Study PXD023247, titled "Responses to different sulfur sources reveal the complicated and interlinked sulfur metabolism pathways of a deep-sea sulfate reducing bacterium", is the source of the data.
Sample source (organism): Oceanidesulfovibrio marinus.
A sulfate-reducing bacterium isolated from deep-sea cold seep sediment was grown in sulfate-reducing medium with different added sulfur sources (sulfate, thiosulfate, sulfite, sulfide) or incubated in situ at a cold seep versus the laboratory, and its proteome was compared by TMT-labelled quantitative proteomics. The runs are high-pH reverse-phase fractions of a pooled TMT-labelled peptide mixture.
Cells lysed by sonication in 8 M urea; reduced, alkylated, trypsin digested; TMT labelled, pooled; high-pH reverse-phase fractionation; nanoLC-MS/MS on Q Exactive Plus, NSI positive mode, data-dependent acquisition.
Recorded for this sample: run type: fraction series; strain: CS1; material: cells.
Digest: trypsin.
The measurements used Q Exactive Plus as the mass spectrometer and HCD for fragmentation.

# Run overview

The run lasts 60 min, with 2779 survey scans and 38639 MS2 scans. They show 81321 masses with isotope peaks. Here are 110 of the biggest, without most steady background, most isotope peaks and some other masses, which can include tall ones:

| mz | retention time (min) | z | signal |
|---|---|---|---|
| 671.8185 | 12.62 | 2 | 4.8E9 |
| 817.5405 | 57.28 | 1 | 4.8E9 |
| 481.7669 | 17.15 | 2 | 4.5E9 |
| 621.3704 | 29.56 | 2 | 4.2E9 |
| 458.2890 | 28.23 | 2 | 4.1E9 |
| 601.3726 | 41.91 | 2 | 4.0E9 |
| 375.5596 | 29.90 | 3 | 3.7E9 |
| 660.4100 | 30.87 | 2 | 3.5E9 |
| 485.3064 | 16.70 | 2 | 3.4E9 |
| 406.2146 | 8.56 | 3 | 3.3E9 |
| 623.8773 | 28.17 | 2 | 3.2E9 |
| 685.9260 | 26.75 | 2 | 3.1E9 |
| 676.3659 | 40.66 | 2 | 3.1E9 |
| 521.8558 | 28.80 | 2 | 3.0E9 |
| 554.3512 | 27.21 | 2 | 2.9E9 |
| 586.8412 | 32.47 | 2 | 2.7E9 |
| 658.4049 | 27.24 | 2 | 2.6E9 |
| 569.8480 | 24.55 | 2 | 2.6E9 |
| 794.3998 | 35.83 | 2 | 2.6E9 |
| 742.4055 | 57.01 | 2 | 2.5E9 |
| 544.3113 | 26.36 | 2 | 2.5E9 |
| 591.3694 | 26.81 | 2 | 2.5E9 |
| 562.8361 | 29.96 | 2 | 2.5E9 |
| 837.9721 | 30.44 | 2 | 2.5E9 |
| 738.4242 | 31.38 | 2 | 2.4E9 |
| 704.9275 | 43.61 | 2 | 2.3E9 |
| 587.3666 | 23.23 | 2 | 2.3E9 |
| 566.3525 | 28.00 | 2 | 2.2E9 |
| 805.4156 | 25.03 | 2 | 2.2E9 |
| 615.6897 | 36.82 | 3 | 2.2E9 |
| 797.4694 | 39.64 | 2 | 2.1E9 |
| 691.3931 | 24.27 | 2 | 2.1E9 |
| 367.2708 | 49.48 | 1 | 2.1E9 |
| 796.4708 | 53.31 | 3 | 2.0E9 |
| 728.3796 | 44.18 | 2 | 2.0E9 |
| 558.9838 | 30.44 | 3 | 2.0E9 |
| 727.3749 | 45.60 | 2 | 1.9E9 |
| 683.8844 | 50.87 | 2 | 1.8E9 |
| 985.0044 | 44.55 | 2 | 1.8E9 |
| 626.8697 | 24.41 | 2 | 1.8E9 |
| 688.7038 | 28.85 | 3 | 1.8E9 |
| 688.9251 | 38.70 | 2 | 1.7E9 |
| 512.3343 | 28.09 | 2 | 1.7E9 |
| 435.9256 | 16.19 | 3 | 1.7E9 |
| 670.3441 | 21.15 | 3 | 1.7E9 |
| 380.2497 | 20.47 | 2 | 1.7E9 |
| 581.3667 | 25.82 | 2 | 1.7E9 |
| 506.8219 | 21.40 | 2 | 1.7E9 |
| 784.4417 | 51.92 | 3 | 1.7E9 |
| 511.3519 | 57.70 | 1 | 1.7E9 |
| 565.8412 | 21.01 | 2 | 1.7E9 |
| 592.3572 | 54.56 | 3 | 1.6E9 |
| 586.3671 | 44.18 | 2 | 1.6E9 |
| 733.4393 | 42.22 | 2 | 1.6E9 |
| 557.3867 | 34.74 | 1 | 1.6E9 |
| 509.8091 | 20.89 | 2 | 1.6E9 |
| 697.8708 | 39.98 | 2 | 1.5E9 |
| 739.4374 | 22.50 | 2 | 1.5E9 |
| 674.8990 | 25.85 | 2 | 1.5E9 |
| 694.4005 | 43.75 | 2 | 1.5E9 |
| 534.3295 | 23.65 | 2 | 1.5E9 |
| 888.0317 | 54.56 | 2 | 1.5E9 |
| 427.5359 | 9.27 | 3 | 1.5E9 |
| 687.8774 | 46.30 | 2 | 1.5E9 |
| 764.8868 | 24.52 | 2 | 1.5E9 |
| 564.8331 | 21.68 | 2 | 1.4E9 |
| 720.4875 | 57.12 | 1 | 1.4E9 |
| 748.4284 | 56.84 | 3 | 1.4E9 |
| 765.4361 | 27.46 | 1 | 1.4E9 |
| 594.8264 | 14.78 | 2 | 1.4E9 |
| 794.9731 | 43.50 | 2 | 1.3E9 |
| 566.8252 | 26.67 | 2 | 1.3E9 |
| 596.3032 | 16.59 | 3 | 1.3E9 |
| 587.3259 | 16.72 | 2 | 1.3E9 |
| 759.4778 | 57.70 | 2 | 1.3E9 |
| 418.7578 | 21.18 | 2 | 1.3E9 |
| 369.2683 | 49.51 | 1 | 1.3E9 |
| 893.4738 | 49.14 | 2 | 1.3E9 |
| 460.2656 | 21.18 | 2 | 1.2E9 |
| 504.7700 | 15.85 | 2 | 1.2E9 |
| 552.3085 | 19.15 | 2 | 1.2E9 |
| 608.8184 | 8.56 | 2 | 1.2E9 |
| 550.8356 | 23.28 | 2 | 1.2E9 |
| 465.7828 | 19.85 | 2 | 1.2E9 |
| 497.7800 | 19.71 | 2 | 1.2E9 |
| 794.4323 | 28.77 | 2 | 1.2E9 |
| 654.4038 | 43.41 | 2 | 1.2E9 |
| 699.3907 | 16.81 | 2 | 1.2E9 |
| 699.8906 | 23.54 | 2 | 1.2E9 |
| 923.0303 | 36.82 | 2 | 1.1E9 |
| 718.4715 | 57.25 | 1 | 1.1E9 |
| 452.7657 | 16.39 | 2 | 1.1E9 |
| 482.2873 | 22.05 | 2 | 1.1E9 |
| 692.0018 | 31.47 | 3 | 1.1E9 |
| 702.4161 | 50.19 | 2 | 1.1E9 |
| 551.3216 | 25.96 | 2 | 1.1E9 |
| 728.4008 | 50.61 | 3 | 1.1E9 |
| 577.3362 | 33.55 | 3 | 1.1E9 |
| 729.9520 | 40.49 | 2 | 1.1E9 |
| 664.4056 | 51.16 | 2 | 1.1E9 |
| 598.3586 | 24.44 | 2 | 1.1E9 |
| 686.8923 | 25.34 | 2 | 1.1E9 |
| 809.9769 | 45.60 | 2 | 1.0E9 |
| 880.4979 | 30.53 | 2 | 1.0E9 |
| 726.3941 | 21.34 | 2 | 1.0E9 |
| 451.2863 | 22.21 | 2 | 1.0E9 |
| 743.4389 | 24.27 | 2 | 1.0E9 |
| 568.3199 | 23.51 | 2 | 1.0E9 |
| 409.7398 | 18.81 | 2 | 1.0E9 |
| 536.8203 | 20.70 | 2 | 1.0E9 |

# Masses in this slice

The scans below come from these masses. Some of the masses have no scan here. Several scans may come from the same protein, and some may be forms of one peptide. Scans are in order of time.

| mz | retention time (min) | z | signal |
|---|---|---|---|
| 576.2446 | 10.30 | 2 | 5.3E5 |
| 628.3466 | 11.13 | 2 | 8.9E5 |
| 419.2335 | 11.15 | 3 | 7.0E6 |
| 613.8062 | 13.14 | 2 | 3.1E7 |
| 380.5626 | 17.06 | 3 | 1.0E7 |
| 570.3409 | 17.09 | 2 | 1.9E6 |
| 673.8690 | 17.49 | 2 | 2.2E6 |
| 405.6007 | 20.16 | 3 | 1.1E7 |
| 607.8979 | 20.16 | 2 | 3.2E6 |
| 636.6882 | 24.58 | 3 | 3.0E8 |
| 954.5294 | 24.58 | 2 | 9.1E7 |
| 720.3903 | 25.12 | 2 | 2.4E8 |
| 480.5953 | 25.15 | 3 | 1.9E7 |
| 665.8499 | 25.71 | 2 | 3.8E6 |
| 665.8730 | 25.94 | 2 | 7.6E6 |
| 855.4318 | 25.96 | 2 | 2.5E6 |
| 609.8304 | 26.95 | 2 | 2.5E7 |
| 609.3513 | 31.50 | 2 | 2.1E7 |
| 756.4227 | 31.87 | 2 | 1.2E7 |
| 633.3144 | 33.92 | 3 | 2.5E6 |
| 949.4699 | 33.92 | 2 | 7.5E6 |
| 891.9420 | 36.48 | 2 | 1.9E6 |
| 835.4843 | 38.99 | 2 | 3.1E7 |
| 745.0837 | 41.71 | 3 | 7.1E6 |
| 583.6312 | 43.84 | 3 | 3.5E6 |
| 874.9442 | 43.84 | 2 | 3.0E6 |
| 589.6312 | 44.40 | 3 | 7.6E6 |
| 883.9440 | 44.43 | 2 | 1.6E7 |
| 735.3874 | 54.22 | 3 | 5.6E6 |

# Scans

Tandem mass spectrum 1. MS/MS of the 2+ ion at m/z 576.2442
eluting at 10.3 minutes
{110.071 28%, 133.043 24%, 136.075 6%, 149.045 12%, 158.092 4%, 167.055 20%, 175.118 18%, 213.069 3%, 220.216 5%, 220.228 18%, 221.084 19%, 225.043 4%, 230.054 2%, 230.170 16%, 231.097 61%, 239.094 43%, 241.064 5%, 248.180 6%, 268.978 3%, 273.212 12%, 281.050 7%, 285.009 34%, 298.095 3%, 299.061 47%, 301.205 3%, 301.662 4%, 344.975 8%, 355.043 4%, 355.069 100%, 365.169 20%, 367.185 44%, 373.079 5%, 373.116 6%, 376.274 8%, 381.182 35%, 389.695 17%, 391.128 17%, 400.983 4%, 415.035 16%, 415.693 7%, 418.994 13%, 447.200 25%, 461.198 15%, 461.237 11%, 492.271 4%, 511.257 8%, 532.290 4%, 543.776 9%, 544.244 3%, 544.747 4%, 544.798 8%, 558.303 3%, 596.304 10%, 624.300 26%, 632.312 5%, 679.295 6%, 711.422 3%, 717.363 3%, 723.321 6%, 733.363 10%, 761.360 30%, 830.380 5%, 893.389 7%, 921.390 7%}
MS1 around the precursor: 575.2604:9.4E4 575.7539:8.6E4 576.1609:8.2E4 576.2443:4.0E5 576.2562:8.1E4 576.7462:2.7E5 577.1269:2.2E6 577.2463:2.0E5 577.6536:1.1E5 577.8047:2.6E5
Top hit: (tmt)-AC(cam)YHC(cam)PD [0.90]
Peak assignments:
231.097  y2 +PD
391.128  y3 +C(cam)
301.205  b1 +(tmt)-A
461.237  b2 +C(cam)
624.300  b3 +Y
761.360  b4 +H
381.182  b4(2+)
921.390  b5 +C(cam)
461.198  b5(2+)
373.116  y3-H2O
273.212  a1
596.304  a3
733.363  a4
893.389  a5
110.071  imm H
133.043  imm C(cam)
136.075  imm Y
230.170  whole tag

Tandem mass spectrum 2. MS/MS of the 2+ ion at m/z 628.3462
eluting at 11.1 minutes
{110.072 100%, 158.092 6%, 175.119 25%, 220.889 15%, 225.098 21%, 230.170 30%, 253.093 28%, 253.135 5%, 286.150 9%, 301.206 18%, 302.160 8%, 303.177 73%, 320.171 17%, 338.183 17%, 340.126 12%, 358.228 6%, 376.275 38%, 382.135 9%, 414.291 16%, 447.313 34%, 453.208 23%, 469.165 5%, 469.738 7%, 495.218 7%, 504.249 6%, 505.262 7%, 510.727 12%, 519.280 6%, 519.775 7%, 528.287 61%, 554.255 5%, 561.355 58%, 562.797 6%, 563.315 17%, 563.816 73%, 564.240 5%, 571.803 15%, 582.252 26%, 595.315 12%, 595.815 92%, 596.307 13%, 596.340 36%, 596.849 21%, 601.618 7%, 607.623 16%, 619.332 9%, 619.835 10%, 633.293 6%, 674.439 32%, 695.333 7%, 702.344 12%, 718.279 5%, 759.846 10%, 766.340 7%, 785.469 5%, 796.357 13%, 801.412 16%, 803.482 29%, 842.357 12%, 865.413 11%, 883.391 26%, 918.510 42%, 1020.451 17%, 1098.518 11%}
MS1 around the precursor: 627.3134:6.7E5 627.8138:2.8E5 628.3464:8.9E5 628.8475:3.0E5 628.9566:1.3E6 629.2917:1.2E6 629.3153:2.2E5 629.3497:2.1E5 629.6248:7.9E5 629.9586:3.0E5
Top hit: LSHDELNAK(tmt) [0.99]
Peak assignments:
376.275  y1 +K(tmt)
447.313  y2 +A
561.355  y3 +N
674.439  y4 +L
803.482  y5 +E
918.510  y6 +D
528.287  y7(2+) +H
571.803  y8(2+) +S
338.183  b3 +LSH
453.208  b4 +D
582.252  b5 +E
695.333  b6 +L
785.469  y5-H2O
519.280  y7-H2O(2+)
519.775  y7-NH3(2+)
562.797  y8-H2O(2+)
320.171  b3-H2O
564.240  b5-H2O
554.255  a5
619.835  prec-NH3(2+)
225.098  int. SH
253.093  int. HD
340.126  int. SHD
382.135  int. HDE
469.165  int. SHDE
495.218  int. HDEL
110.072  imm H
230.170  whole tag

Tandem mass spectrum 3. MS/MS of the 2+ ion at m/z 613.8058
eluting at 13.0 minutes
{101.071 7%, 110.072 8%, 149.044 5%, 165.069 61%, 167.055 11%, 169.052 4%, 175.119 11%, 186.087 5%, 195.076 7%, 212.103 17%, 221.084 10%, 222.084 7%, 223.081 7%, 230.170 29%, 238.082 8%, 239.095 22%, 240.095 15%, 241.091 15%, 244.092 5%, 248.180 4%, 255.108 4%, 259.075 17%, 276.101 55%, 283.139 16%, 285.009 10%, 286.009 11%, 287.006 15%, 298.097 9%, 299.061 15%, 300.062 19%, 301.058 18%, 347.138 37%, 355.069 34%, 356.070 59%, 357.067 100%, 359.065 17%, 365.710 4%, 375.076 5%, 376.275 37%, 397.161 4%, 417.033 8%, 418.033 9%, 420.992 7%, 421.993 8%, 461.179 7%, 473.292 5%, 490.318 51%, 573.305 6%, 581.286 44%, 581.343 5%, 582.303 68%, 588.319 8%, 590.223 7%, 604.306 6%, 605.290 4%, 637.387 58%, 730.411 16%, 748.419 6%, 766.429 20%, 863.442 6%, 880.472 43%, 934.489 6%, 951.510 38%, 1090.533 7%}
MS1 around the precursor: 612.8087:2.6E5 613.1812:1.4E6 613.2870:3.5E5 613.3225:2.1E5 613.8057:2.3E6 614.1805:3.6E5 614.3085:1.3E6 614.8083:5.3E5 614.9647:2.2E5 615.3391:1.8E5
Top hit: M(ox)QANEFNK(tmt) [0.99]
Peak assignments:
376.275  y1 +K(tmt)
490.318  y2 +N
637.387  y3 +F
766.429  y4 +E
880.472  y5 +N
951.510  y6 +A
276.101  b2 +M(ox)Q
347.138  b3 +A
461.179  b4 +N
590.223  b5 +E
473.292  y2-NH3
748.419  y4-H2O
863.442  y5-NH3
934.489  y6-NH3
212.103  b2-CH4SO
259.075  b2-NH3
283.139  b3-CH4SO
605.290  prec-NH3(2+)
101.071  imm Q
230.170  whole tag

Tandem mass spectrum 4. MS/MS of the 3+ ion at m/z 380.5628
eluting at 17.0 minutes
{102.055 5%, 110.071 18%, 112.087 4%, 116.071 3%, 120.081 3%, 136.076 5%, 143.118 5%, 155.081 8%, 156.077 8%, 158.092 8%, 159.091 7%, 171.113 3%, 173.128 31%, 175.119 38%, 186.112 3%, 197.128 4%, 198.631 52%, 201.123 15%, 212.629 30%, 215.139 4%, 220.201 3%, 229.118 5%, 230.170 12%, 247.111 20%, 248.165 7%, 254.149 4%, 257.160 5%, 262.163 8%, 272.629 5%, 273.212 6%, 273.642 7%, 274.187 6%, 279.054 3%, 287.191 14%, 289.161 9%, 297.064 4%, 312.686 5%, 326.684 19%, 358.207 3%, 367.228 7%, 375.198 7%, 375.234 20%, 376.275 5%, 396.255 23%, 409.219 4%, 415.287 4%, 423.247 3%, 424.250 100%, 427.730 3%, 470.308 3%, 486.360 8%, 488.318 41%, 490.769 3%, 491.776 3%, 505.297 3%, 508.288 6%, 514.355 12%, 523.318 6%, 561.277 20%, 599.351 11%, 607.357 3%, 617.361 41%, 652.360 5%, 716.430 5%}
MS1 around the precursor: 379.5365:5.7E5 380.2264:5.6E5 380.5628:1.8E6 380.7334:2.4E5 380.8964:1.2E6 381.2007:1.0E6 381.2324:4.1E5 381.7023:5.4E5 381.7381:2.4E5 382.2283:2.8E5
Top hit: (tmt)-GHVELTVR [0.99]
Peak assignments:
175.119  y1 +R
274.187  y2 +V
375.234  y3 +T
488.318  y4 +L
617.361  y5 +E
716.430  y6 +V
287.191  b1 +(tmt)-G
424.250  b2 +H
212.629  b2(2+)
523.318  b3 +V
262.163  b3(2+)
652.360  b4 +E
326.684  b4(2+)
158.092  y1-NH3
257.160  y2-NH3
358.207  y3-NH3
470.308  y4-H2O
599.351  y5-H2O
396.255  a2
173.128  int. TV-CO
197.128  int. LT-H2O
201.123  int. TV
215.139  int. LT
229.118  int. VE
102.055  imm E
110.071  imm H
112.087  imm R-NH3
230.170  whole tag

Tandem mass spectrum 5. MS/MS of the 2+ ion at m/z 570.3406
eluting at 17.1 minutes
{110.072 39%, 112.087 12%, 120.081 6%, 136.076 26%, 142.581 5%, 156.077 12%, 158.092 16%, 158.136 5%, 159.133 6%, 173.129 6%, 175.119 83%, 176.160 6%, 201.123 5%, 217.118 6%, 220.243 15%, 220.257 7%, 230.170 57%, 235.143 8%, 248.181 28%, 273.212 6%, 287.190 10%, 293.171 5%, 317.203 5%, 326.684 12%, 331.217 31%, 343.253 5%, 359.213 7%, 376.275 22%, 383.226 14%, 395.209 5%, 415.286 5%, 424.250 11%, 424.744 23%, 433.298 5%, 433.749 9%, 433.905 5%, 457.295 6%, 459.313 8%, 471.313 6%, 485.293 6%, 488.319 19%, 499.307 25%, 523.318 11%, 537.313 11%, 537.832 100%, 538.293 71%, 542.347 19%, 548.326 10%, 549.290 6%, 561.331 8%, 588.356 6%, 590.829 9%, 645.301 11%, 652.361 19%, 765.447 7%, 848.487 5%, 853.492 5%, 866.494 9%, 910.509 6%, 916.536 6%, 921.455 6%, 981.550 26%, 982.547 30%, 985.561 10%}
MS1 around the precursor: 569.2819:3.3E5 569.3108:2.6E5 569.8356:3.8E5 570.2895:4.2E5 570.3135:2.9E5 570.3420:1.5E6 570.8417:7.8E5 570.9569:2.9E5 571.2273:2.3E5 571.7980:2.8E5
The same neutral mass as scan 4, in a different charge state and at about the same time. Shared peaks include scan 4's b1, b2, b3, b4, b4(2+), y1 and y4.
Top hit: (tmt)-GHVELTVR [0.99]
Peak assignments:
175.119  y1 +R
488.319  y4 +LTV
853.492  y7 +HVE
287.190  b1 +(tmt)-G
424.250  b2 +H
523.318  b3 +V
652.361  b4 +E
326.684  b4(2+)
765.447  b5 +L
383.226  b5(2+)
866.494  b6 +T
433.749  b6(2+)
158.092  y1-NH3
848.487  b6-H2O
424.744  b6-H2O(2+)
561.331  prec-H2O(2+)
110.072  imm H
112.087  imm R-NH3
230.170  whole tag

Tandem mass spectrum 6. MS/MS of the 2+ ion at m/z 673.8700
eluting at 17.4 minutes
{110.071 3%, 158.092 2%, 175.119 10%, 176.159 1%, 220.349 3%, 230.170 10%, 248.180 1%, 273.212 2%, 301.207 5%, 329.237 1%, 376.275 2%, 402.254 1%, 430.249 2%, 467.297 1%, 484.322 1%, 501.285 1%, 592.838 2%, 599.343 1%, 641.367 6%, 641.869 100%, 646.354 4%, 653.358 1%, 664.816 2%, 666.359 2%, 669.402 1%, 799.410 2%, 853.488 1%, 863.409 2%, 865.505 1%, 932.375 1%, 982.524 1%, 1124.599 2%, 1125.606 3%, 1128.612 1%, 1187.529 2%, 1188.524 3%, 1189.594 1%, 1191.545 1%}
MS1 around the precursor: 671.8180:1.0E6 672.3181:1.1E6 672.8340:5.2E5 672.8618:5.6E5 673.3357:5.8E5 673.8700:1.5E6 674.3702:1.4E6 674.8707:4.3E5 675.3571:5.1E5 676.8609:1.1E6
Top hit: (tmt)-AEASM(ox)QPVLR [0.90]
Peak assignments:
175.119  y1 +R
484.322  y4 +PVL
301.207  b1 +(tmt)-A
430.249  b2 +E
501.285  b3 +A
863.409  b6 +SM(ox)Q
158.092  y1-NH3
467.297  y4-NH3
853.488  y8-CH4SO
982.524  y9-CH4SO
799.410  b6-CH4SO
273.212  a1
402.254  a2
641.869  prec-CH4SO(2+)
230.170  whole tag

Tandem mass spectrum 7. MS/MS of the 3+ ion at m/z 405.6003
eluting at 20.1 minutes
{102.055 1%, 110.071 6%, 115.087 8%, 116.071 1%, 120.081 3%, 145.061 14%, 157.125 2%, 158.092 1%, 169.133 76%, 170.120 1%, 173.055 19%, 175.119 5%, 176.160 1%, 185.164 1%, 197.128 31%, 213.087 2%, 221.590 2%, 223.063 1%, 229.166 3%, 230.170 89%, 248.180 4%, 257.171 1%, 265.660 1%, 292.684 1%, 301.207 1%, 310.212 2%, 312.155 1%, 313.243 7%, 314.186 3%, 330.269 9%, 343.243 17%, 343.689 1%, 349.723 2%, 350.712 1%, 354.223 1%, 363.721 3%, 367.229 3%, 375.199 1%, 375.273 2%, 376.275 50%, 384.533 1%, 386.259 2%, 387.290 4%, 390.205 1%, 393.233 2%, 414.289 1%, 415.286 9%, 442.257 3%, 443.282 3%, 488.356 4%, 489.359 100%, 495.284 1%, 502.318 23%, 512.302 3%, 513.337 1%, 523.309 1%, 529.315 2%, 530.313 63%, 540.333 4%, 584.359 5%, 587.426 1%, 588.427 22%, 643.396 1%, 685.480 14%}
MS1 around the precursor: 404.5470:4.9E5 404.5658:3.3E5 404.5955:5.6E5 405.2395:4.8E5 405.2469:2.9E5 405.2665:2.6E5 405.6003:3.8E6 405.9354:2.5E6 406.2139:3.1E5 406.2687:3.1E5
Top hit: DGK(tmt)PVLK(tmt) [0.95]
Peak assignments:
376.275  y1 +K(tmt)
489.359  y2 +L
588.427  y3 +V
685.480  y4 +P
343.243  y4(2+)
229.166  y4(3+)
173.055  b2 +DG
530.313  b3 +K(tmt)
265.660  b3(2+)
314.186  b4(2+) +P
363.721  b5(2+) +V
512.302  b3-H2O
145.061  a2
502.318  a3
169.133  int. PV-CO
197.128  int. PV
310.212  int. PVL
387.290  int. GK(tmt)-CO
415.286  int. GK(tmt)
230.170  whole tag

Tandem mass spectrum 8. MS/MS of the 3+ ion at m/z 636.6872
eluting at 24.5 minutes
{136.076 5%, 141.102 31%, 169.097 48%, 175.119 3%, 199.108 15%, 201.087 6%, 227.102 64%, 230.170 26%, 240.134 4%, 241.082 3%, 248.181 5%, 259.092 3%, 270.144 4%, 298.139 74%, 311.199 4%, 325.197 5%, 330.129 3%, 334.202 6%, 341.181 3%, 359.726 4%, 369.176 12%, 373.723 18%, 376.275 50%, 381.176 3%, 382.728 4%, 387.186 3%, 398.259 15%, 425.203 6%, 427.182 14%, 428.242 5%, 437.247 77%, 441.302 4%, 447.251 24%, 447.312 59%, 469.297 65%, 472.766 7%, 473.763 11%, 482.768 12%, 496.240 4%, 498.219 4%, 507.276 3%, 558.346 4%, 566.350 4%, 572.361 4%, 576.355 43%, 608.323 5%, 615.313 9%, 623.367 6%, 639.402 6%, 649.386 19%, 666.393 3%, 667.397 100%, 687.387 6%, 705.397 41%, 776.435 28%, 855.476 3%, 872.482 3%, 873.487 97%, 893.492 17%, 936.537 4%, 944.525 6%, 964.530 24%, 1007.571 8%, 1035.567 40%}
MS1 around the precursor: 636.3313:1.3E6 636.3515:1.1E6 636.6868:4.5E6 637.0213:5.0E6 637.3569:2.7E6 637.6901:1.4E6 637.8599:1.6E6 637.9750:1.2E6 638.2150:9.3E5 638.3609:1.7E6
Top hit: (tmt)-PAAPTPEAAPAEEAK(tmt) [0.99]
Peak assignments:
376.275  y1 +K(tmt)
447.312  y2 +A
576.355  y3 +E
705.397  y4 +E
776.435  y5 +A
873.487  y6 +P
437.247  y6(2+)
944.525  y7 +A
472.766  y7(2+)
398.259  b2 +(tmt)-PA
469.297  b3 +A
566.350  b4 +P
667.397  b5 +T
893.492  b7 +PE
964.530  b8 +A
1035.567  b9 +A
558.346  y3-H2O
687.387  y4-H2O
855.476  y6-H2O
428.242  y6-H2O(2+)
649.386  b5-H2O
441.302  a3
639.402  a5
936.537  a8
1007.571  a9
141.102  int. AP-CO
169.097  int. AP
199.108  int. PT
201.087  int. EA
227.102  int. PE
240.134  int. AAP
241.082  int. EE-H2O
259.092  int. EE
270.144  int. APT
298.139  int. PEA
330.129  int. AEE
341.181  int. AAPT
369.176  int. PEAA
425.203  int. PTPE
427.182  int. PAEE
496.240  int. PTPEA
498.219  int. PAEEA
230.170  whole tag

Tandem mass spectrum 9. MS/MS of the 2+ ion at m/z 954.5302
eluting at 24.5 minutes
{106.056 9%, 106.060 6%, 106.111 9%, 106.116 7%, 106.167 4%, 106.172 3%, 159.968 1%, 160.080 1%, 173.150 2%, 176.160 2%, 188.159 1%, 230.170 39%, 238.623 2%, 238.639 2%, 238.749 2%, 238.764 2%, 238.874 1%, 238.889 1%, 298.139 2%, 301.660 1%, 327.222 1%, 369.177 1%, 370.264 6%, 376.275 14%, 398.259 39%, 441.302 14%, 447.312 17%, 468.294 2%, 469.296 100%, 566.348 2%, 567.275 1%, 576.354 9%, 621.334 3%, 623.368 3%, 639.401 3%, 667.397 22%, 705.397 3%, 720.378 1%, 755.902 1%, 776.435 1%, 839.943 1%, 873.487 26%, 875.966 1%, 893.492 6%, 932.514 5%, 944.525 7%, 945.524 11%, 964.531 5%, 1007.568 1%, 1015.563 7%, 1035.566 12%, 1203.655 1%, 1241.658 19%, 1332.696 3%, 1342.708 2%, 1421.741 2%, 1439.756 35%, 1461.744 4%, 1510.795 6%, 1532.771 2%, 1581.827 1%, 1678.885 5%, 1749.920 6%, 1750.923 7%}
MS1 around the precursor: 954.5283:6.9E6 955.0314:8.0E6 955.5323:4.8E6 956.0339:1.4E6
The same neutral mass as scan 8, in a different charge state and at about the same time. The peaks in common include that scan's b9, y1, y2, y3, y4, y5, y6 and y7.
Top hit: (tmt)-PAAPTPEAAPAEEAK(tmt) [0.99]
Peak assignments:
376.275  y1 +K(tmt)
447.312  y2 +A
576.354  y3 +E
705.397  y4 +E
776.435  y5 +A
873.487  y6 +P
944.525  y7 +A
1015.563  y8 +A
1241.658  y10 +PE
621.334  y10(2+)
1342.708  y11 +T
1439.756  y12 +P
720.378  y12(2+)
1510.795  y13 +A
755.902  y13(2+)
1581.827  y14 +A
327.222  b1 +(tmt)-P
398.259  b2 +A
469.296  b3 +A
566.348  b4 +P
667.397  b5 +T
893.492  b7 +PE
964.531  b8 +A
1035.566  b9 +A
1203.655  b11 +PA
1332.696  b12 +E
1461.744  b13 +E
1532.771  b14 +A
1421.741  y12-H2O
370.264  a2
441.302  a3
639.401  a5
1007.568  a9
945.524  prec-H2O(2+)
298.139  int. PEA
369.177  int. PEAA
567.275  int. PTPEAA
230.170  whole tag

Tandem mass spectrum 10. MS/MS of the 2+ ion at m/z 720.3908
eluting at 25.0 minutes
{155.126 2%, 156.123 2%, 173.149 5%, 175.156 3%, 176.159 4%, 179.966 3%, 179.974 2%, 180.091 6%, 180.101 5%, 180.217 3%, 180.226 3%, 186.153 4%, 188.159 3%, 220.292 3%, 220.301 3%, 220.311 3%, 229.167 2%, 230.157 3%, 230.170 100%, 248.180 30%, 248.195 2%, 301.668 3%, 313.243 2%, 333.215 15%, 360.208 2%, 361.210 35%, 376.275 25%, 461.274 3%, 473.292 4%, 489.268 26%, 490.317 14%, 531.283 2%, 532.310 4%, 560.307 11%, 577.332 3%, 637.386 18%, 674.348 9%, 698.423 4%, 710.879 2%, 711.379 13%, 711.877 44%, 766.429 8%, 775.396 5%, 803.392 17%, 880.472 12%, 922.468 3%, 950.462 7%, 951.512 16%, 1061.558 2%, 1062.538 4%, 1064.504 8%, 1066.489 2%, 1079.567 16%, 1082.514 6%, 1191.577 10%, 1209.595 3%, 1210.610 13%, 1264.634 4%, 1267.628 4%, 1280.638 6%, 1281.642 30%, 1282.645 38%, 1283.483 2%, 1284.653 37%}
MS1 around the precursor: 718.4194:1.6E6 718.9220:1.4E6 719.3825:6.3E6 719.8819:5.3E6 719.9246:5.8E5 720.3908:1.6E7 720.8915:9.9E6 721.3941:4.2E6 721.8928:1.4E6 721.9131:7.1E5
Relative to scan 3, the neutral mass is about 213.17 Da heavier. Recurring here: that scan's y1, y2, y3, y4, y5 and y6. Moved by the same mass: scan 3's b2 to 489.268, b3 to 560.307, b4 to 674.348, b5 to 803.392.
Top hit: (tmt)-MQANEFNK(tmt) [0.99]
Peak assignments:
376.275  y1 +K(tmt)
490.317  y2 +N
637.386  y3 +F
766.429  y4 +E
880.472  y5 +N
951.512  y6 +A
1079.567  y7 +Q
361.210  b1 +(tmt)-M
489.268  b2 +Q
560.307  b3 +A
674.348  b4 +N
803.392  b5 +E
950.462  b6 +F
1064.504  b7 +N
473.292  y2-NH3
1061.558  y7-H2O
1062.538  y7-NH3
531.283  y7-H2O(2+)
333.215  a1
461.274  a2
532.310  a3
775.396  a5
922.468  a6
711.379  prec-H2O(2+)
711.877  prec-NH3(2+)
230.170  whole tag

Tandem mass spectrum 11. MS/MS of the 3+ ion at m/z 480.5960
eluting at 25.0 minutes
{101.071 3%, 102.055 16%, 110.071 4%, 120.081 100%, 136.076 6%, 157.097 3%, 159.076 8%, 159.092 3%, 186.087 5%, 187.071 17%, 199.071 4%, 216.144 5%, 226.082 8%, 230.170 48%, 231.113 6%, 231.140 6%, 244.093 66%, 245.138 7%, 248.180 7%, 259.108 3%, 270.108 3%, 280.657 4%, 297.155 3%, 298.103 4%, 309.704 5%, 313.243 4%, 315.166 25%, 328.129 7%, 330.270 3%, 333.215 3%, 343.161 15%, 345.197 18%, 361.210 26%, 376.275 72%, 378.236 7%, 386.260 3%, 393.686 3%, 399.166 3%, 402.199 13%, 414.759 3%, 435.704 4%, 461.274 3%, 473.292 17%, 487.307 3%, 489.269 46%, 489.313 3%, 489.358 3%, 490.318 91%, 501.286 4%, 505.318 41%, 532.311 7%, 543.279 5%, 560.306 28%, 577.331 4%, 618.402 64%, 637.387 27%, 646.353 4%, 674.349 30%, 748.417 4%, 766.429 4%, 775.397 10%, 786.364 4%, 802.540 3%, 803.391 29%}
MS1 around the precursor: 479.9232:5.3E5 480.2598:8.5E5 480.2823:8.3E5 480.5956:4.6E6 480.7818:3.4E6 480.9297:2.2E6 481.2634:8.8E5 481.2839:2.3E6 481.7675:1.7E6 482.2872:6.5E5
Same neutral mass as scan 10, at another charge and at about the same time. The peaks in common include scan 10's b2, b3, b4, b5, y1, y2, y3 and y4.
Top hit: (tmt)-MQANEFNK(tmt) [0.99]
Peak assignments:
376.275  y1 +K(tmt)
490.318  y2 +N
637.387  y3 +F
766.429  y4 +E
361.210  b1 +(tmt)-M
489.269  b2 +Q
560.306  b3 +A
674.349  b4 +N
803.391  b5 +E
473.292  y2-NH3
748.417  y4-H2O
543.279  b3-NH3
786.364  b5-NH3
333.215  a1
461.274  a2
532.311  a3
646.353  a4
775.397  a5
186.087  int. AN
226.082  int. NE-H2O
244.093  int. NE
101.071  imm Q
102.055  imm E
120.081  imm F
230.170  whole tag

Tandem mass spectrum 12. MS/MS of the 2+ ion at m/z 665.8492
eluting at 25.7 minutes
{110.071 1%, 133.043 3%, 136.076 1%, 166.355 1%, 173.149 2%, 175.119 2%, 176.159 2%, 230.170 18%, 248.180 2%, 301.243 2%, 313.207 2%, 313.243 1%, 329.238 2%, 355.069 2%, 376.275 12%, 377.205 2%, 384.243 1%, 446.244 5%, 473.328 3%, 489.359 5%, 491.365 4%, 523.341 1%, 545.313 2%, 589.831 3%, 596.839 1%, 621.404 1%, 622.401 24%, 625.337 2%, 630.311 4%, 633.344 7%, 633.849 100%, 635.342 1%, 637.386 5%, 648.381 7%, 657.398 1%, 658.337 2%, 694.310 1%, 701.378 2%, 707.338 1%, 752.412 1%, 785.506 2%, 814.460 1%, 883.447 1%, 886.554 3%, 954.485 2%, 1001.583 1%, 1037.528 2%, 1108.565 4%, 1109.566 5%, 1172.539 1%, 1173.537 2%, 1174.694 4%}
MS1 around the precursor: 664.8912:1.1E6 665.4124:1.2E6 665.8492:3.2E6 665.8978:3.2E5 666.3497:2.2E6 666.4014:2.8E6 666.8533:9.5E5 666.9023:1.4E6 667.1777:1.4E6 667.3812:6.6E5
Top hit: (tmt)-M(ox)AMDNFK(tmt) [0.90]
Peak assignments:
376.275  y1 +K(tmt)
523.341  y2 +F
637.386  y3 +N
752.412  y4 +D
883.447  y5 +M
954.485  y6 +A
377.205  b1 +(tmt)-M(ox)
694.310  b4 +AMD
384.243  b2-CH4SO
630.311  b4-CH4SO
633.849  prec-CH4SO(2+)
230.170  whole tag

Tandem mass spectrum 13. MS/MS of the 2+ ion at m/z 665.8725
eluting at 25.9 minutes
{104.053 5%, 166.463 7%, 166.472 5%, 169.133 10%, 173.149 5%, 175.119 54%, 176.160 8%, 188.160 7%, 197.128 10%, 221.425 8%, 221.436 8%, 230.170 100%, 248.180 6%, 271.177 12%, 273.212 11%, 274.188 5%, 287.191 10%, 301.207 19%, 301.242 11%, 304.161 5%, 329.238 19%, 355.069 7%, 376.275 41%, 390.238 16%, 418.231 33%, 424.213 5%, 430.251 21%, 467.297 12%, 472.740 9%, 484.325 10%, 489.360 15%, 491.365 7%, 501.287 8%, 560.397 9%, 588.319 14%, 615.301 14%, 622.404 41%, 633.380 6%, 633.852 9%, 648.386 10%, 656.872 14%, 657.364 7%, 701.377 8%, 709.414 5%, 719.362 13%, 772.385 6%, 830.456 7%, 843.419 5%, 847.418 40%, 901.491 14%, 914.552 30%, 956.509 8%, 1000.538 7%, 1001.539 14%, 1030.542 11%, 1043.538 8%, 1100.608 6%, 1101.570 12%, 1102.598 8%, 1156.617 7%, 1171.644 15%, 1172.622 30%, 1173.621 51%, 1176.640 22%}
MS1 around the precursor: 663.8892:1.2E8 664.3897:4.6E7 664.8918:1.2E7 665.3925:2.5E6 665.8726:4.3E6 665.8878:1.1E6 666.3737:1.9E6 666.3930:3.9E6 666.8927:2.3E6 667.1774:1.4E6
Relative to scan 6, the neutral mass is about 16.00 Da lighter. Shared peaks include scan 6's b1, b2, b3, y1 and y4. Moved by the same mass: scan 6's b6 to 847.418.
Top hit: (tmt)-AEASMQPVLR [0.99]
Peak assignments:
175.119  y1 +R
484.325  y4 +PVL
830.456  y7 +SMQ
901.491  y8 +A
1030.542  y9 +E
301.207  b1 +(tmt)-A
430.251  b2 +E
501.287  b3 +A
588.319  b4 +S
719.362  b5 +M
847.418  b6 +Q
1043.538  b8 +PV
1156.617  b9 +L
271.177  y2-NH3
467.297  y4-NH3
273.212  a1
656.872  prec-H2O(2+)
657.364  prec-NH3(2+)
104.053  imm M
230.170  whole tag

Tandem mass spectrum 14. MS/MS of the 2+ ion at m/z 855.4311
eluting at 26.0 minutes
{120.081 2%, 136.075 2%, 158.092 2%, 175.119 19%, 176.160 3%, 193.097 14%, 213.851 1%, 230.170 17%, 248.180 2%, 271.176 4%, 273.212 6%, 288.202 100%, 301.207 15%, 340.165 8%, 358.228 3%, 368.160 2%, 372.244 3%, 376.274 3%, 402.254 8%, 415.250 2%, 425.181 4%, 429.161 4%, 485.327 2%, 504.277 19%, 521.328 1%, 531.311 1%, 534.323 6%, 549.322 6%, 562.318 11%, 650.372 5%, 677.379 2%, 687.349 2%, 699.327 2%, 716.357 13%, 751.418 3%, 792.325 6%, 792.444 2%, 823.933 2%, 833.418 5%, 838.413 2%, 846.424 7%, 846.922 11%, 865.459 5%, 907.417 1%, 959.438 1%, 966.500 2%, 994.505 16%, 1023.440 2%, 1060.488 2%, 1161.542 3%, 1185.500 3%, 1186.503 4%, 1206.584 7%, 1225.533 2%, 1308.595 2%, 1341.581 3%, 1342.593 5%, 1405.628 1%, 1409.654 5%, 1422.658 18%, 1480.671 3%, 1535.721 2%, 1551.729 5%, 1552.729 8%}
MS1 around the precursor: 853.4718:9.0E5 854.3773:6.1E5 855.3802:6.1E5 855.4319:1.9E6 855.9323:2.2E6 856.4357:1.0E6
Top hit: (tmt)-ATFTTNEPDTDIR [0.99]
Peak assignments:
175.119  y1 +R
288.202  y2 +I
504.277  y4 +TD
716.357  y6 +PD
959.438  y8 +NE
1060.488  y9 +T
1161.542  y10 +T
1308.595  y11 +F
1409.654  y12 +T
301.207  b1 +(tmt)-A
402.254  b2 +T
549.322  b3 +F
650.372  b4 +T
751.418  b5 +T
865.459  b6 +N
994.505  b7 +E
1206.584  b9 +PD
1422.658  b11 +TD
158.092  y1-NH3
271.176  y2-NH3
699.327  y6-NH3
531.311  b3-H2O
1405.628  b11-NH3
273.212  a1
521.328  a3
846.424  prec-H2O(2+)
846.922  prec-NH3(2+)
429.161  int. PDTD
120.081  imm F
230.170  whole tag

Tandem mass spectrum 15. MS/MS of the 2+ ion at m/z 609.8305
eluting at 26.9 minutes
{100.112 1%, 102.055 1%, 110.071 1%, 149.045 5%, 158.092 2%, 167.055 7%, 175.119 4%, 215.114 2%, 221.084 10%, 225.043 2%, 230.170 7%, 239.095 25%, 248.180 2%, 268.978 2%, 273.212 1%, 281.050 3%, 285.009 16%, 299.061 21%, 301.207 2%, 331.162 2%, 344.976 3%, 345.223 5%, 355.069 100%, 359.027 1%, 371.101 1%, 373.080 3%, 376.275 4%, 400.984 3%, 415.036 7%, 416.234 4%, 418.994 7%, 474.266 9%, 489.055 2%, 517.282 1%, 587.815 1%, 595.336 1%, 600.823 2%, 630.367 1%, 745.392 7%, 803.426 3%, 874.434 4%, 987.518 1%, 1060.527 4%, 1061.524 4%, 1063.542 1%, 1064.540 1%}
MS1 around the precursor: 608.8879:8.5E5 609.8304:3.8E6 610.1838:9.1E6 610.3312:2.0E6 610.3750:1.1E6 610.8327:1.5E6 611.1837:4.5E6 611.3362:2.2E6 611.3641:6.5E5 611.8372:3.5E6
Top hit: (tmt)-ADTLDELGR [0.99]
Peak assignments:
175.119  y1 +R
345.223  y3 +LG
474.266  y4 +E
803.426  y7 +TLD
301.207  b1 +(tmt)-A
416.234  b2 +D
517.282  b3 +T
630.367  b4 +L
745.392  b5 +D
874.434  b6 +E
987.518  b7 +L
158.092  y1-NH3
215.114  y2-NH3
273.212  a1
600.823  prec-H2O(2+)
102.055  imm E
230.170  whole tag

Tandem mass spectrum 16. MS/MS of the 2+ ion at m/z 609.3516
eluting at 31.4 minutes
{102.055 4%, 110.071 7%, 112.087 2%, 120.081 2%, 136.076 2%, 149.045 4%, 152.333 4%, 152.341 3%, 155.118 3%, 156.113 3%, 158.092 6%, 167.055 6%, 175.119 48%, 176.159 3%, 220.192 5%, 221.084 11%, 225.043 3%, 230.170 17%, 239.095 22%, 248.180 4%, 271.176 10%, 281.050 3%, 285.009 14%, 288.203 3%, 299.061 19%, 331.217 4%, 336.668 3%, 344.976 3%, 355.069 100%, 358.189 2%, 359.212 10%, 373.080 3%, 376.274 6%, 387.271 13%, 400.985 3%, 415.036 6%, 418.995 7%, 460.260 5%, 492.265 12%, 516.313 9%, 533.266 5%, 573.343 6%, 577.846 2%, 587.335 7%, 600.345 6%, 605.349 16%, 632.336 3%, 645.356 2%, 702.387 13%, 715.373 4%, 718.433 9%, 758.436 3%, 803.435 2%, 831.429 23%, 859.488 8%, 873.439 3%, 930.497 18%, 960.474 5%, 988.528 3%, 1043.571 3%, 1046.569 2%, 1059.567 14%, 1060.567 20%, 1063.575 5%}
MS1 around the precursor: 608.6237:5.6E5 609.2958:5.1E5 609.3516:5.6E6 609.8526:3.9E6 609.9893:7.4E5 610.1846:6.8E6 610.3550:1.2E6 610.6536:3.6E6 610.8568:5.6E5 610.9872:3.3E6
Top hit: (tmt)-ETIEEVIR [0.99]
Peak assignments:
175.119  y1 +R
288.203  y2 +I
387.271  y3 +V
516.313  y4 +E
645.356  y5 +E
758.436  y6 +I
859.488  y7 +T
359.212  b1 +(tmt)-E
460.260  b2 +T
573.343  b3 +I
702.387  b4 +E
831.429  b5 +E
930.497  b6 +V
1043.571  b7 +I
158.092  y1-NH3
271.176  y2-NH3
331.217  a1
803.435  a5
600.345  prec-H2O(2+)
102.055  imm E
112.087  imm R-NH3
230.170  whole tag

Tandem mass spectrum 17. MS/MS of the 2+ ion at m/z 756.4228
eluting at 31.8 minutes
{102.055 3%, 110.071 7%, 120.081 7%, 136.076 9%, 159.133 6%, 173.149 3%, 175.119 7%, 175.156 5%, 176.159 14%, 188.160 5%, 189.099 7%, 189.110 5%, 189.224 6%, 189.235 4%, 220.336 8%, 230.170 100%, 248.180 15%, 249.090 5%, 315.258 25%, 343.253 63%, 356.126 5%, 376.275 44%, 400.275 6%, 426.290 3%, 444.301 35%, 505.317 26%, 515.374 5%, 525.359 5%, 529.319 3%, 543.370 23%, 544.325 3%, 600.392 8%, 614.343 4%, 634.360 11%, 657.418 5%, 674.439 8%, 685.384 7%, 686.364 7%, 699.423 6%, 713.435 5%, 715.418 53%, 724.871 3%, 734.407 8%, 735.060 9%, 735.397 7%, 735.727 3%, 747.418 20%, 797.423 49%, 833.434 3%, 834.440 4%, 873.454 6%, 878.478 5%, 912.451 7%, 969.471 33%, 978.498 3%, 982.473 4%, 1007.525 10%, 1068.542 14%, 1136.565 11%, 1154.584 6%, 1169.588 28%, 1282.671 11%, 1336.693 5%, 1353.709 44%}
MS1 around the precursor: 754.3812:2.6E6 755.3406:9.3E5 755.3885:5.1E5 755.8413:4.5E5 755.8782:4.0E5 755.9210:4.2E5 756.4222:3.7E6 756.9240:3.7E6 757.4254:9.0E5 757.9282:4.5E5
Top hit: (tmt)-LTVGDYEEK(tmt) [0.99]
Peak assignments:
376.275  y1 +K(tmt)
505.317  y2 +E
634.360  y3 +E
797.423  y4 +Y
912.451  y5 +D
969.471  y6 +G
1068.542  y7 +V
1169.588  y8 +T
343.253  b1 +(tmt)-L
444.301  b2 +T
543.370  b3 +V
600.392  b4 +G
715.418  b5 +D
878.478  b6 +Y
1007.525  b7 +E
1136.565  b8 +E
426.290  b2-H2O
525.359  b3-H2O
315.258  a1
515.374  a3
747.418  prec-H2O(2+)
102.055  imm E
136.076  imm Y
230.170  whole tag

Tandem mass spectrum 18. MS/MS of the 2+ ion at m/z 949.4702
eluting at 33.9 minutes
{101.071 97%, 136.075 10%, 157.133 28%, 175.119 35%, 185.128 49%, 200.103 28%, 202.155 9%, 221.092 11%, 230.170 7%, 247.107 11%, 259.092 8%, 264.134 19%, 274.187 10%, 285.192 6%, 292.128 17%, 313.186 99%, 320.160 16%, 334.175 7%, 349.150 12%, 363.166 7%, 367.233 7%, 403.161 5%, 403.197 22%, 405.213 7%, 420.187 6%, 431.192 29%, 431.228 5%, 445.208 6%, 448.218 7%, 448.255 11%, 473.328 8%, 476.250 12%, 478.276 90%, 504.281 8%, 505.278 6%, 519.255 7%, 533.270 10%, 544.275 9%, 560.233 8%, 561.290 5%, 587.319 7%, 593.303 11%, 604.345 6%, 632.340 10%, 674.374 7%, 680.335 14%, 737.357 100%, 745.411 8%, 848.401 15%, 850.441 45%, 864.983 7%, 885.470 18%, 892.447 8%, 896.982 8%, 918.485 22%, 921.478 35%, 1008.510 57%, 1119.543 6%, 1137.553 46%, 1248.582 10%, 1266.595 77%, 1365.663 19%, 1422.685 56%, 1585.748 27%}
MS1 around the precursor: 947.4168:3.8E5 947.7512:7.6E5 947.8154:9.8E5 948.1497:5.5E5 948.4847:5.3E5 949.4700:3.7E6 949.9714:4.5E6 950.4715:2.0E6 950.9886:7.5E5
Top hit: LAQYGVEESAIGSDGFVR [0.99]
Peak assignments:
175.119  y1 +R
274.187  y2 +V
478.276  y4 +GF
593.303  y5 +D
680.335  y6 +S
737.357  y7 +G
850.441  y8 +I
921.478  y9 +A
1008.510  y10 +S
1137.553  y11 +E
1266.595  y12 +E
1365.663  y13 +V
1422.685  y14 +G
1585.748  y15 +Y
185.128  b2 +LA
313.186  b3 +Q
476.250  b4 +Y
533.270  b5 +G
632.340  b6 +V
1119.543  y11-H2O
1248.582  y12-H2O
848.401  y16-H2O(2+)
157.133  a2
285.192  a3
448.255  a4
505.278  a5
604.345  a6
200.103  int. AQ
221.092  int. YG
259.092  int. EE
264.134  int. QY-CO
292.128  int. QY
320.160  int. YGV
349.150  int. QYG
363.166  int. AQY
420.187  int. AQYG
448.218  int. QYGV
101.071  imm Q
136.075  imm Y

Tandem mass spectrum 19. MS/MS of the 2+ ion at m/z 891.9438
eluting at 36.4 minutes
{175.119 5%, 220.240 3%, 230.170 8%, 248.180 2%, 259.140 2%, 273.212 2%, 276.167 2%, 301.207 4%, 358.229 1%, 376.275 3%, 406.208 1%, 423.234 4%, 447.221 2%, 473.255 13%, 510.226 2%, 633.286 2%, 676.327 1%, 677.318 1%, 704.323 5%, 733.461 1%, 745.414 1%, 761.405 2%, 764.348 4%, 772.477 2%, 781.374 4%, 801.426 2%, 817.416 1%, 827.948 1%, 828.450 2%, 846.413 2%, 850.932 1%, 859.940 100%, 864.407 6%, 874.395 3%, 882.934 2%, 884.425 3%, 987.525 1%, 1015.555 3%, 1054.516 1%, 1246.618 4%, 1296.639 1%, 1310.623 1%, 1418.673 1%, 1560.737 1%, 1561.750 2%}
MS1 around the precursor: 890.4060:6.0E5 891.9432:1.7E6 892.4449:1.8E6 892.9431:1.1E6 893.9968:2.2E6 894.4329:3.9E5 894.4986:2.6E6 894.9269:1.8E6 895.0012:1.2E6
Top hit: (tmt)-AGDC(cam)APM(ox)AVIEFTR [0.99]
Peak assignments:
175.119  y1 +R
276.167  y2 +T
423.234  y3 +F
1310.623  y11
301.207  b1 +(tmt)-A
358.229  b2 +G
473.255  b3 +D
633.286  b4 +C(cam)
704.323  b5 +A
259.140  y2-NH3
406.208  y3-NH3
1015.555  y9-CH4SO
1246.618  y11-CH4SO
1418.673  y13-CH4SO
1054.516  b9-CH4SO
1296.639  b11-CH4SO
273.212  a1
676.327  a5
859.940  prec-CH4SO(2+)
882.934  prec-H2O(2+)
230.170  whole tag

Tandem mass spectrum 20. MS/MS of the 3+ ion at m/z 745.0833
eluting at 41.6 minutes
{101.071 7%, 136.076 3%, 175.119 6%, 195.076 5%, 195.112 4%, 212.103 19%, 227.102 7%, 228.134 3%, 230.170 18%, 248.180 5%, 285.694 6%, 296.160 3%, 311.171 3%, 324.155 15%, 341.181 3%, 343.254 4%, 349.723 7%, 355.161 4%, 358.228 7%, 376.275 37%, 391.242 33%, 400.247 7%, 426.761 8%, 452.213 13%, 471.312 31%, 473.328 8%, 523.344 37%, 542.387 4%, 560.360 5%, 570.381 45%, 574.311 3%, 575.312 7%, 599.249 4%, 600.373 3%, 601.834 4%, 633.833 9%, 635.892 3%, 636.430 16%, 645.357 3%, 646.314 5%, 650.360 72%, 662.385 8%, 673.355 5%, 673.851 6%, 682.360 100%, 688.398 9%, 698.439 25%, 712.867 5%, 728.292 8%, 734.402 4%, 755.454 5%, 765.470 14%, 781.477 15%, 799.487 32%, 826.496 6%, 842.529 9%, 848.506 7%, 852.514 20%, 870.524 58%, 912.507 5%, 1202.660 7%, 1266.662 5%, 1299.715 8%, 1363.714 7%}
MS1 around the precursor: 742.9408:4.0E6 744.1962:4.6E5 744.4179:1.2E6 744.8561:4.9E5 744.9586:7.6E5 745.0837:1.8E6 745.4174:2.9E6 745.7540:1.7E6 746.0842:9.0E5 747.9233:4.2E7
Top hit: (tmt)-GALVQTAPPEQM(ox)ELFK(tmt) [0.99]
Peak assignments:
376.275  y1 +K(tmt)
523.344  y2 +F
636.430  y3 +L
765.470  y4 +E
912.507  y5 +M(ox)
1266.662  y8 +PEQ
633.833  y8(2+)
1363.714  y9 +P
682.360  y9(2+)
358.228  b2 +(tmt)-GA
471.312  b3 +L
570.381  b4 +V
698.439  b5 +Q
799.487  b6 +T
870.524  b7 +A
848.506  y5-CH4SO
1202.660  y8-CH4SO
601.834  y8-CH4SO(2+)
1299.715  y9-CH4SO
650.360  y9-CH4SO(2+)
673.355  y9-H2O(2+)
673.851  y9-NH3(2+)
781.477  b6-H2O
852.514  b7-H2O
542.387  a4
842.529  a7
195.112  int. PP
227.102  int. PE
228.134  int. VQ
324.155  int. PPE
355.161  int. PEQ
452.213  int. PPEQ
599.249  int. PPEQM(ox)
728.292  int. PPEQM(ox)E
101.071  imm Q
230.170  whole tag

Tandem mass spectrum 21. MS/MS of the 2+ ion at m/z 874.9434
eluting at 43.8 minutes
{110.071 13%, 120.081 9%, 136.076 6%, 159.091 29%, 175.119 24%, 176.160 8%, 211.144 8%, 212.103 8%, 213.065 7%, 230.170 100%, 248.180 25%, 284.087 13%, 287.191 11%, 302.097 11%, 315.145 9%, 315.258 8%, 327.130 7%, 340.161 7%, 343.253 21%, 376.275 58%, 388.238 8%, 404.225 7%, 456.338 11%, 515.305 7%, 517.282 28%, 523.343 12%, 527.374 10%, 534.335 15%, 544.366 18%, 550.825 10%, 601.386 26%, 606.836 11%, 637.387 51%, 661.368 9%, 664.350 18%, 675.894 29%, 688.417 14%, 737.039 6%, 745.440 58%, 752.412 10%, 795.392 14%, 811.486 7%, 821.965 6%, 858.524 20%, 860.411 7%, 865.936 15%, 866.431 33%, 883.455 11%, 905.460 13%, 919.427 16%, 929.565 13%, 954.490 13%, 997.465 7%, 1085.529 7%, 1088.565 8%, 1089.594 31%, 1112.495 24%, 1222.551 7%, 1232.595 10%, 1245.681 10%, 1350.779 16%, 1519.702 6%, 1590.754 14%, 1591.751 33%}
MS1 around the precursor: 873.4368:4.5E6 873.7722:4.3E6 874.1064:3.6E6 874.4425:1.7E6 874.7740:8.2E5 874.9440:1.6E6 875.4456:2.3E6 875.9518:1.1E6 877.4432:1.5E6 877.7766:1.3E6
Compared with scan 12, the neutral mass is about 418.19 Da heavier. Shared peaks include that scan's y1, y2, y3, y4, y5 and y6. Moved by the same mass: that scan's b1 to 795.392 (b5 here), b4 to 1112.495 (b8 here).
Top hit: (tmt)-GTEFMAMDNFK(tmt) [0.99]
Peak assignments:
376.275  y1 +K(tmt)
523.343  y2 +F
637.387  y3 +N
752.412  y4 +D
883.455  y5 +M
954.490  y6 +A
1085.529  y7 +M
1232.595  y8 +F
287.191  b1 +(tmt)-G
388.238  b2 +T
517.282  b3 +E
664.350  b4 +F
795.392  b5 +M
866.431  b6 +A
997.465  b7 +M
1112.495  b8 +D
865.936  prec-H2O(2+)
120.081  imm F
230.170  whole tag

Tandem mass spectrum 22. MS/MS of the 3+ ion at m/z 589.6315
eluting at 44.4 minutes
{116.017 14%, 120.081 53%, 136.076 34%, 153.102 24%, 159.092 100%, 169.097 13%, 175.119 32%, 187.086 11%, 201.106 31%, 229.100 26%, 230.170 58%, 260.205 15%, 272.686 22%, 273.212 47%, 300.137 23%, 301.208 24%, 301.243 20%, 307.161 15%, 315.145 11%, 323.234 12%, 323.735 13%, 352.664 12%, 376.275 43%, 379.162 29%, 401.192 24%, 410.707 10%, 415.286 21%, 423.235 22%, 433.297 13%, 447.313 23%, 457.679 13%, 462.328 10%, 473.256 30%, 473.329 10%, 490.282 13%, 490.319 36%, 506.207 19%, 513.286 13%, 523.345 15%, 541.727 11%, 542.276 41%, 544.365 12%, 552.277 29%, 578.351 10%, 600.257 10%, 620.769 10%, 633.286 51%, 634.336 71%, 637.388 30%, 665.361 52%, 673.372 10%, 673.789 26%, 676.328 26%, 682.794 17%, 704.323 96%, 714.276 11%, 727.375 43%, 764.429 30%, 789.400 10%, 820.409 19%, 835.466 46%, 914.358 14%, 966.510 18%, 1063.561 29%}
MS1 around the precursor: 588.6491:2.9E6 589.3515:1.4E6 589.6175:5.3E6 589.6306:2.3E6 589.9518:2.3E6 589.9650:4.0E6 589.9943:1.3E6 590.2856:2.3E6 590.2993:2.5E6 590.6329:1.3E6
Relative to scan 19, this peptide measures about 16.00 Da lighter. The peaks in common include scan 19's b1, b3, b4, b5, y1 and y3.
Top hit: (tmt)-AGDC(cam)APMAVIEFTR [0.99]
Peak assignments:
175.119  y1 +R
423.235  y3 +FT
552.277  y4 +E
665.361  y5 +I
764.429  y6 +V
835.466  y7 +A
966.510  y8 +M
1063.561  y9 +P
301.208  b1 +(tmt)-A
473.256  b3 +GD
633.286  b4 +C(cam)
704.323  b5 +A
273.212  a1
676.328  a5
300.137  int. APM
120.081  imm F
230.170  whole tag
Likely co-fragmented peptide: (tmt)-DAISGM(ox)VGGVFGGK(tmt), 3+, precursor 590.33. Ions: y1 376.275, y2 433.297, y3 490.319, y4 637.388, b5 673.372, b6 820.409

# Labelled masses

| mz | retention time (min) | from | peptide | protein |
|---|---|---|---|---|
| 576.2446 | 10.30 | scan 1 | (tmt)-AC(cam)YHC(cam)PD | 4Fe-4S dicluster domain-containing protein (A0ABX6NG44) |
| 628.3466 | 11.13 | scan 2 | LSHDELNAK(tmt) | rpmC |
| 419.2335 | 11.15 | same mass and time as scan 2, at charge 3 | LSHDELNAK(tmt) | rpmC |
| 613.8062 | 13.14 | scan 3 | M(ox)QANEFNK(tmt) | rpmC |
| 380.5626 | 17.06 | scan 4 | (tmt)-GHVELTVR | histidine kinase (A0ABX6NK05) |
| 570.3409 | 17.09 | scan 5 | (tmt)-GHVELTVR | histidine kinase (A0ABX6NK05) |
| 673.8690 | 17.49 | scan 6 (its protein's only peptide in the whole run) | (tmt)-AEASM(ox)QPVLR | DUF2959 domain-containing protein (A0ABX6NH57) (rests on one peptide) |
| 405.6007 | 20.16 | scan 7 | DGK(tmt)PVLK(tmt) | 4Fe-4S dicluster domain-containing protein (A0ABX6NG44) |
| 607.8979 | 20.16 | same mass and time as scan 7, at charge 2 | DGK(tmt)PVLK(tmt) | 4Fe-4S dicluster domain-containing protein (A0ABX6NG44) |
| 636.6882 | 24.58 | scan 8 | (tmt)-PAAPTPEAAPAEEAK(tmt) | rplQ |
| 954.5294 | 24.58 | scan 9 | (tmt)-PAAPTPEAAPAEEAK(tmt) | rplQ |
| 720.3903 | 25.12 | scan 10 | (tmt)-MQANEFNK(tmt) | rpmC |
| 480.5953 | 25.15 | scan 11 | (tmt)-MQANEFNK(tmt) | rpmC |
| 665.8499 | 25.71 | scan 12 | (tmt)-M(ox)AMDNFK(tmt) | Lipoprotein (A0A6P1ZEJ6) |
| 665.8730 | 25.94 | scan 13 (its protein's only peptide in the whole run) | (tmt)-AEASMQPVLR | DUF2959 domain-containing protein (A0ABX6NH57) (rests on one peptide) |
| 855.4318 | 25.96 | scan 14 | (tmt)-ATFTTNEPDTDIR | histidine kinase (A0ABX6NK05) |
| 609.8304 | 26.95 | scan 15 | (tmt)-ADTLDELGR | histidine kinase (A0ABX6NK05) |
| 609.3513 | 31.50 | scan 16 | (tmt)-ETIEEVIR | histidine kinase (A0ABX6NK05) |
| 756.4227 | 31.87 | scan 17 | (tmt)-LTVGDYEEK(tmt) | 4Fe-4S dicluster domain-containing protein (A0ABX6NG44) |
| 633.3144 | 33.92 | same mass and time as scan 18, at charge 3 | LAQYGVEESAIGSDGFVR | Lipoprotein (A0A6P1ZEJ6) |
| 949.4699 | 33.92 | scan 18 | LAQYGVEESAIGSDGFVR | Lipoprotein (A0A6P1ZEJ6) |
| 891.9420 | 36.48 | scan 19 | (tmt)-AGDC(cam)APM(ox)AVIEFTR | rplQ |
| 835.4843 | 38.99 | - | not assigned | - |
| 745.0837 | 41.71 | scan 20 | (tmt)-GALVQTAPPEQM(ox)ELFK(tmt) | Lipoprotein (A0A6P1ZEJ6) |
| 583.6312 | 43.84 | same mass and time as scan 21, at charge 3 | (tmt)-GTEFMAMDNFK(tmt) | Lipoprotein (A0A6P1ZEJ6) |
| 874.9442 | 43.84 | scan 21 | (tmt)-GTEFMAMDNFK(tmt) | Lipoprotein (A0A6P1ZEJ6) |
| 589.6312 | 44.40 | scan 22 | (tmt)-AGDC(cam)APMAVIEFTR | rplQ |
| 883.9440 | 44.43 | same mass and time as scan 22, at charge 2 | (tmt)-AGDC(cam)APMAVIEFTR | rplQ |
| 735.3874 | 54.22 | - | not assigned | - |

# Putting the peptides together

- Scans 1, 7 and 17: 3 peptides of 4Fe-4S dicluster domain-containing protein (E8L03_06390, A0ABX6NG44). These scans cover residues 38-53 and 58-64 of its 148 residues.
- Scans 2, 3, 10 and 11: 2 peptides of Large ribosomal subunit protein uL29 (rpmC, A0A6P1ZGC1). These scans cover residues 1-17 of its 64 residues.
- Scans 4, 5, 14, 15 and 16: 4 peptides of histidine kinase (E8L03_19595, A0ABX6NK05). These scans cover residues 88-100, 249-257, 687-694 and 914-921 of its 930 residues.
- Scans 8, 9, 19 and 22: 2 peptides of Large ribosomal subunit protein bL17 (rplQ, A0ABX6NBQ7). These scans cover residues 105-118 and 137-151 of its 196 residues.
- Scans 12, 18, 20 and 21: 4 peptides of Lipoprotein (DQK91_13625, A0A6P1ZEJ6). These scans cover residues 32-47, 142-159 and 198-208 of its 214 residues.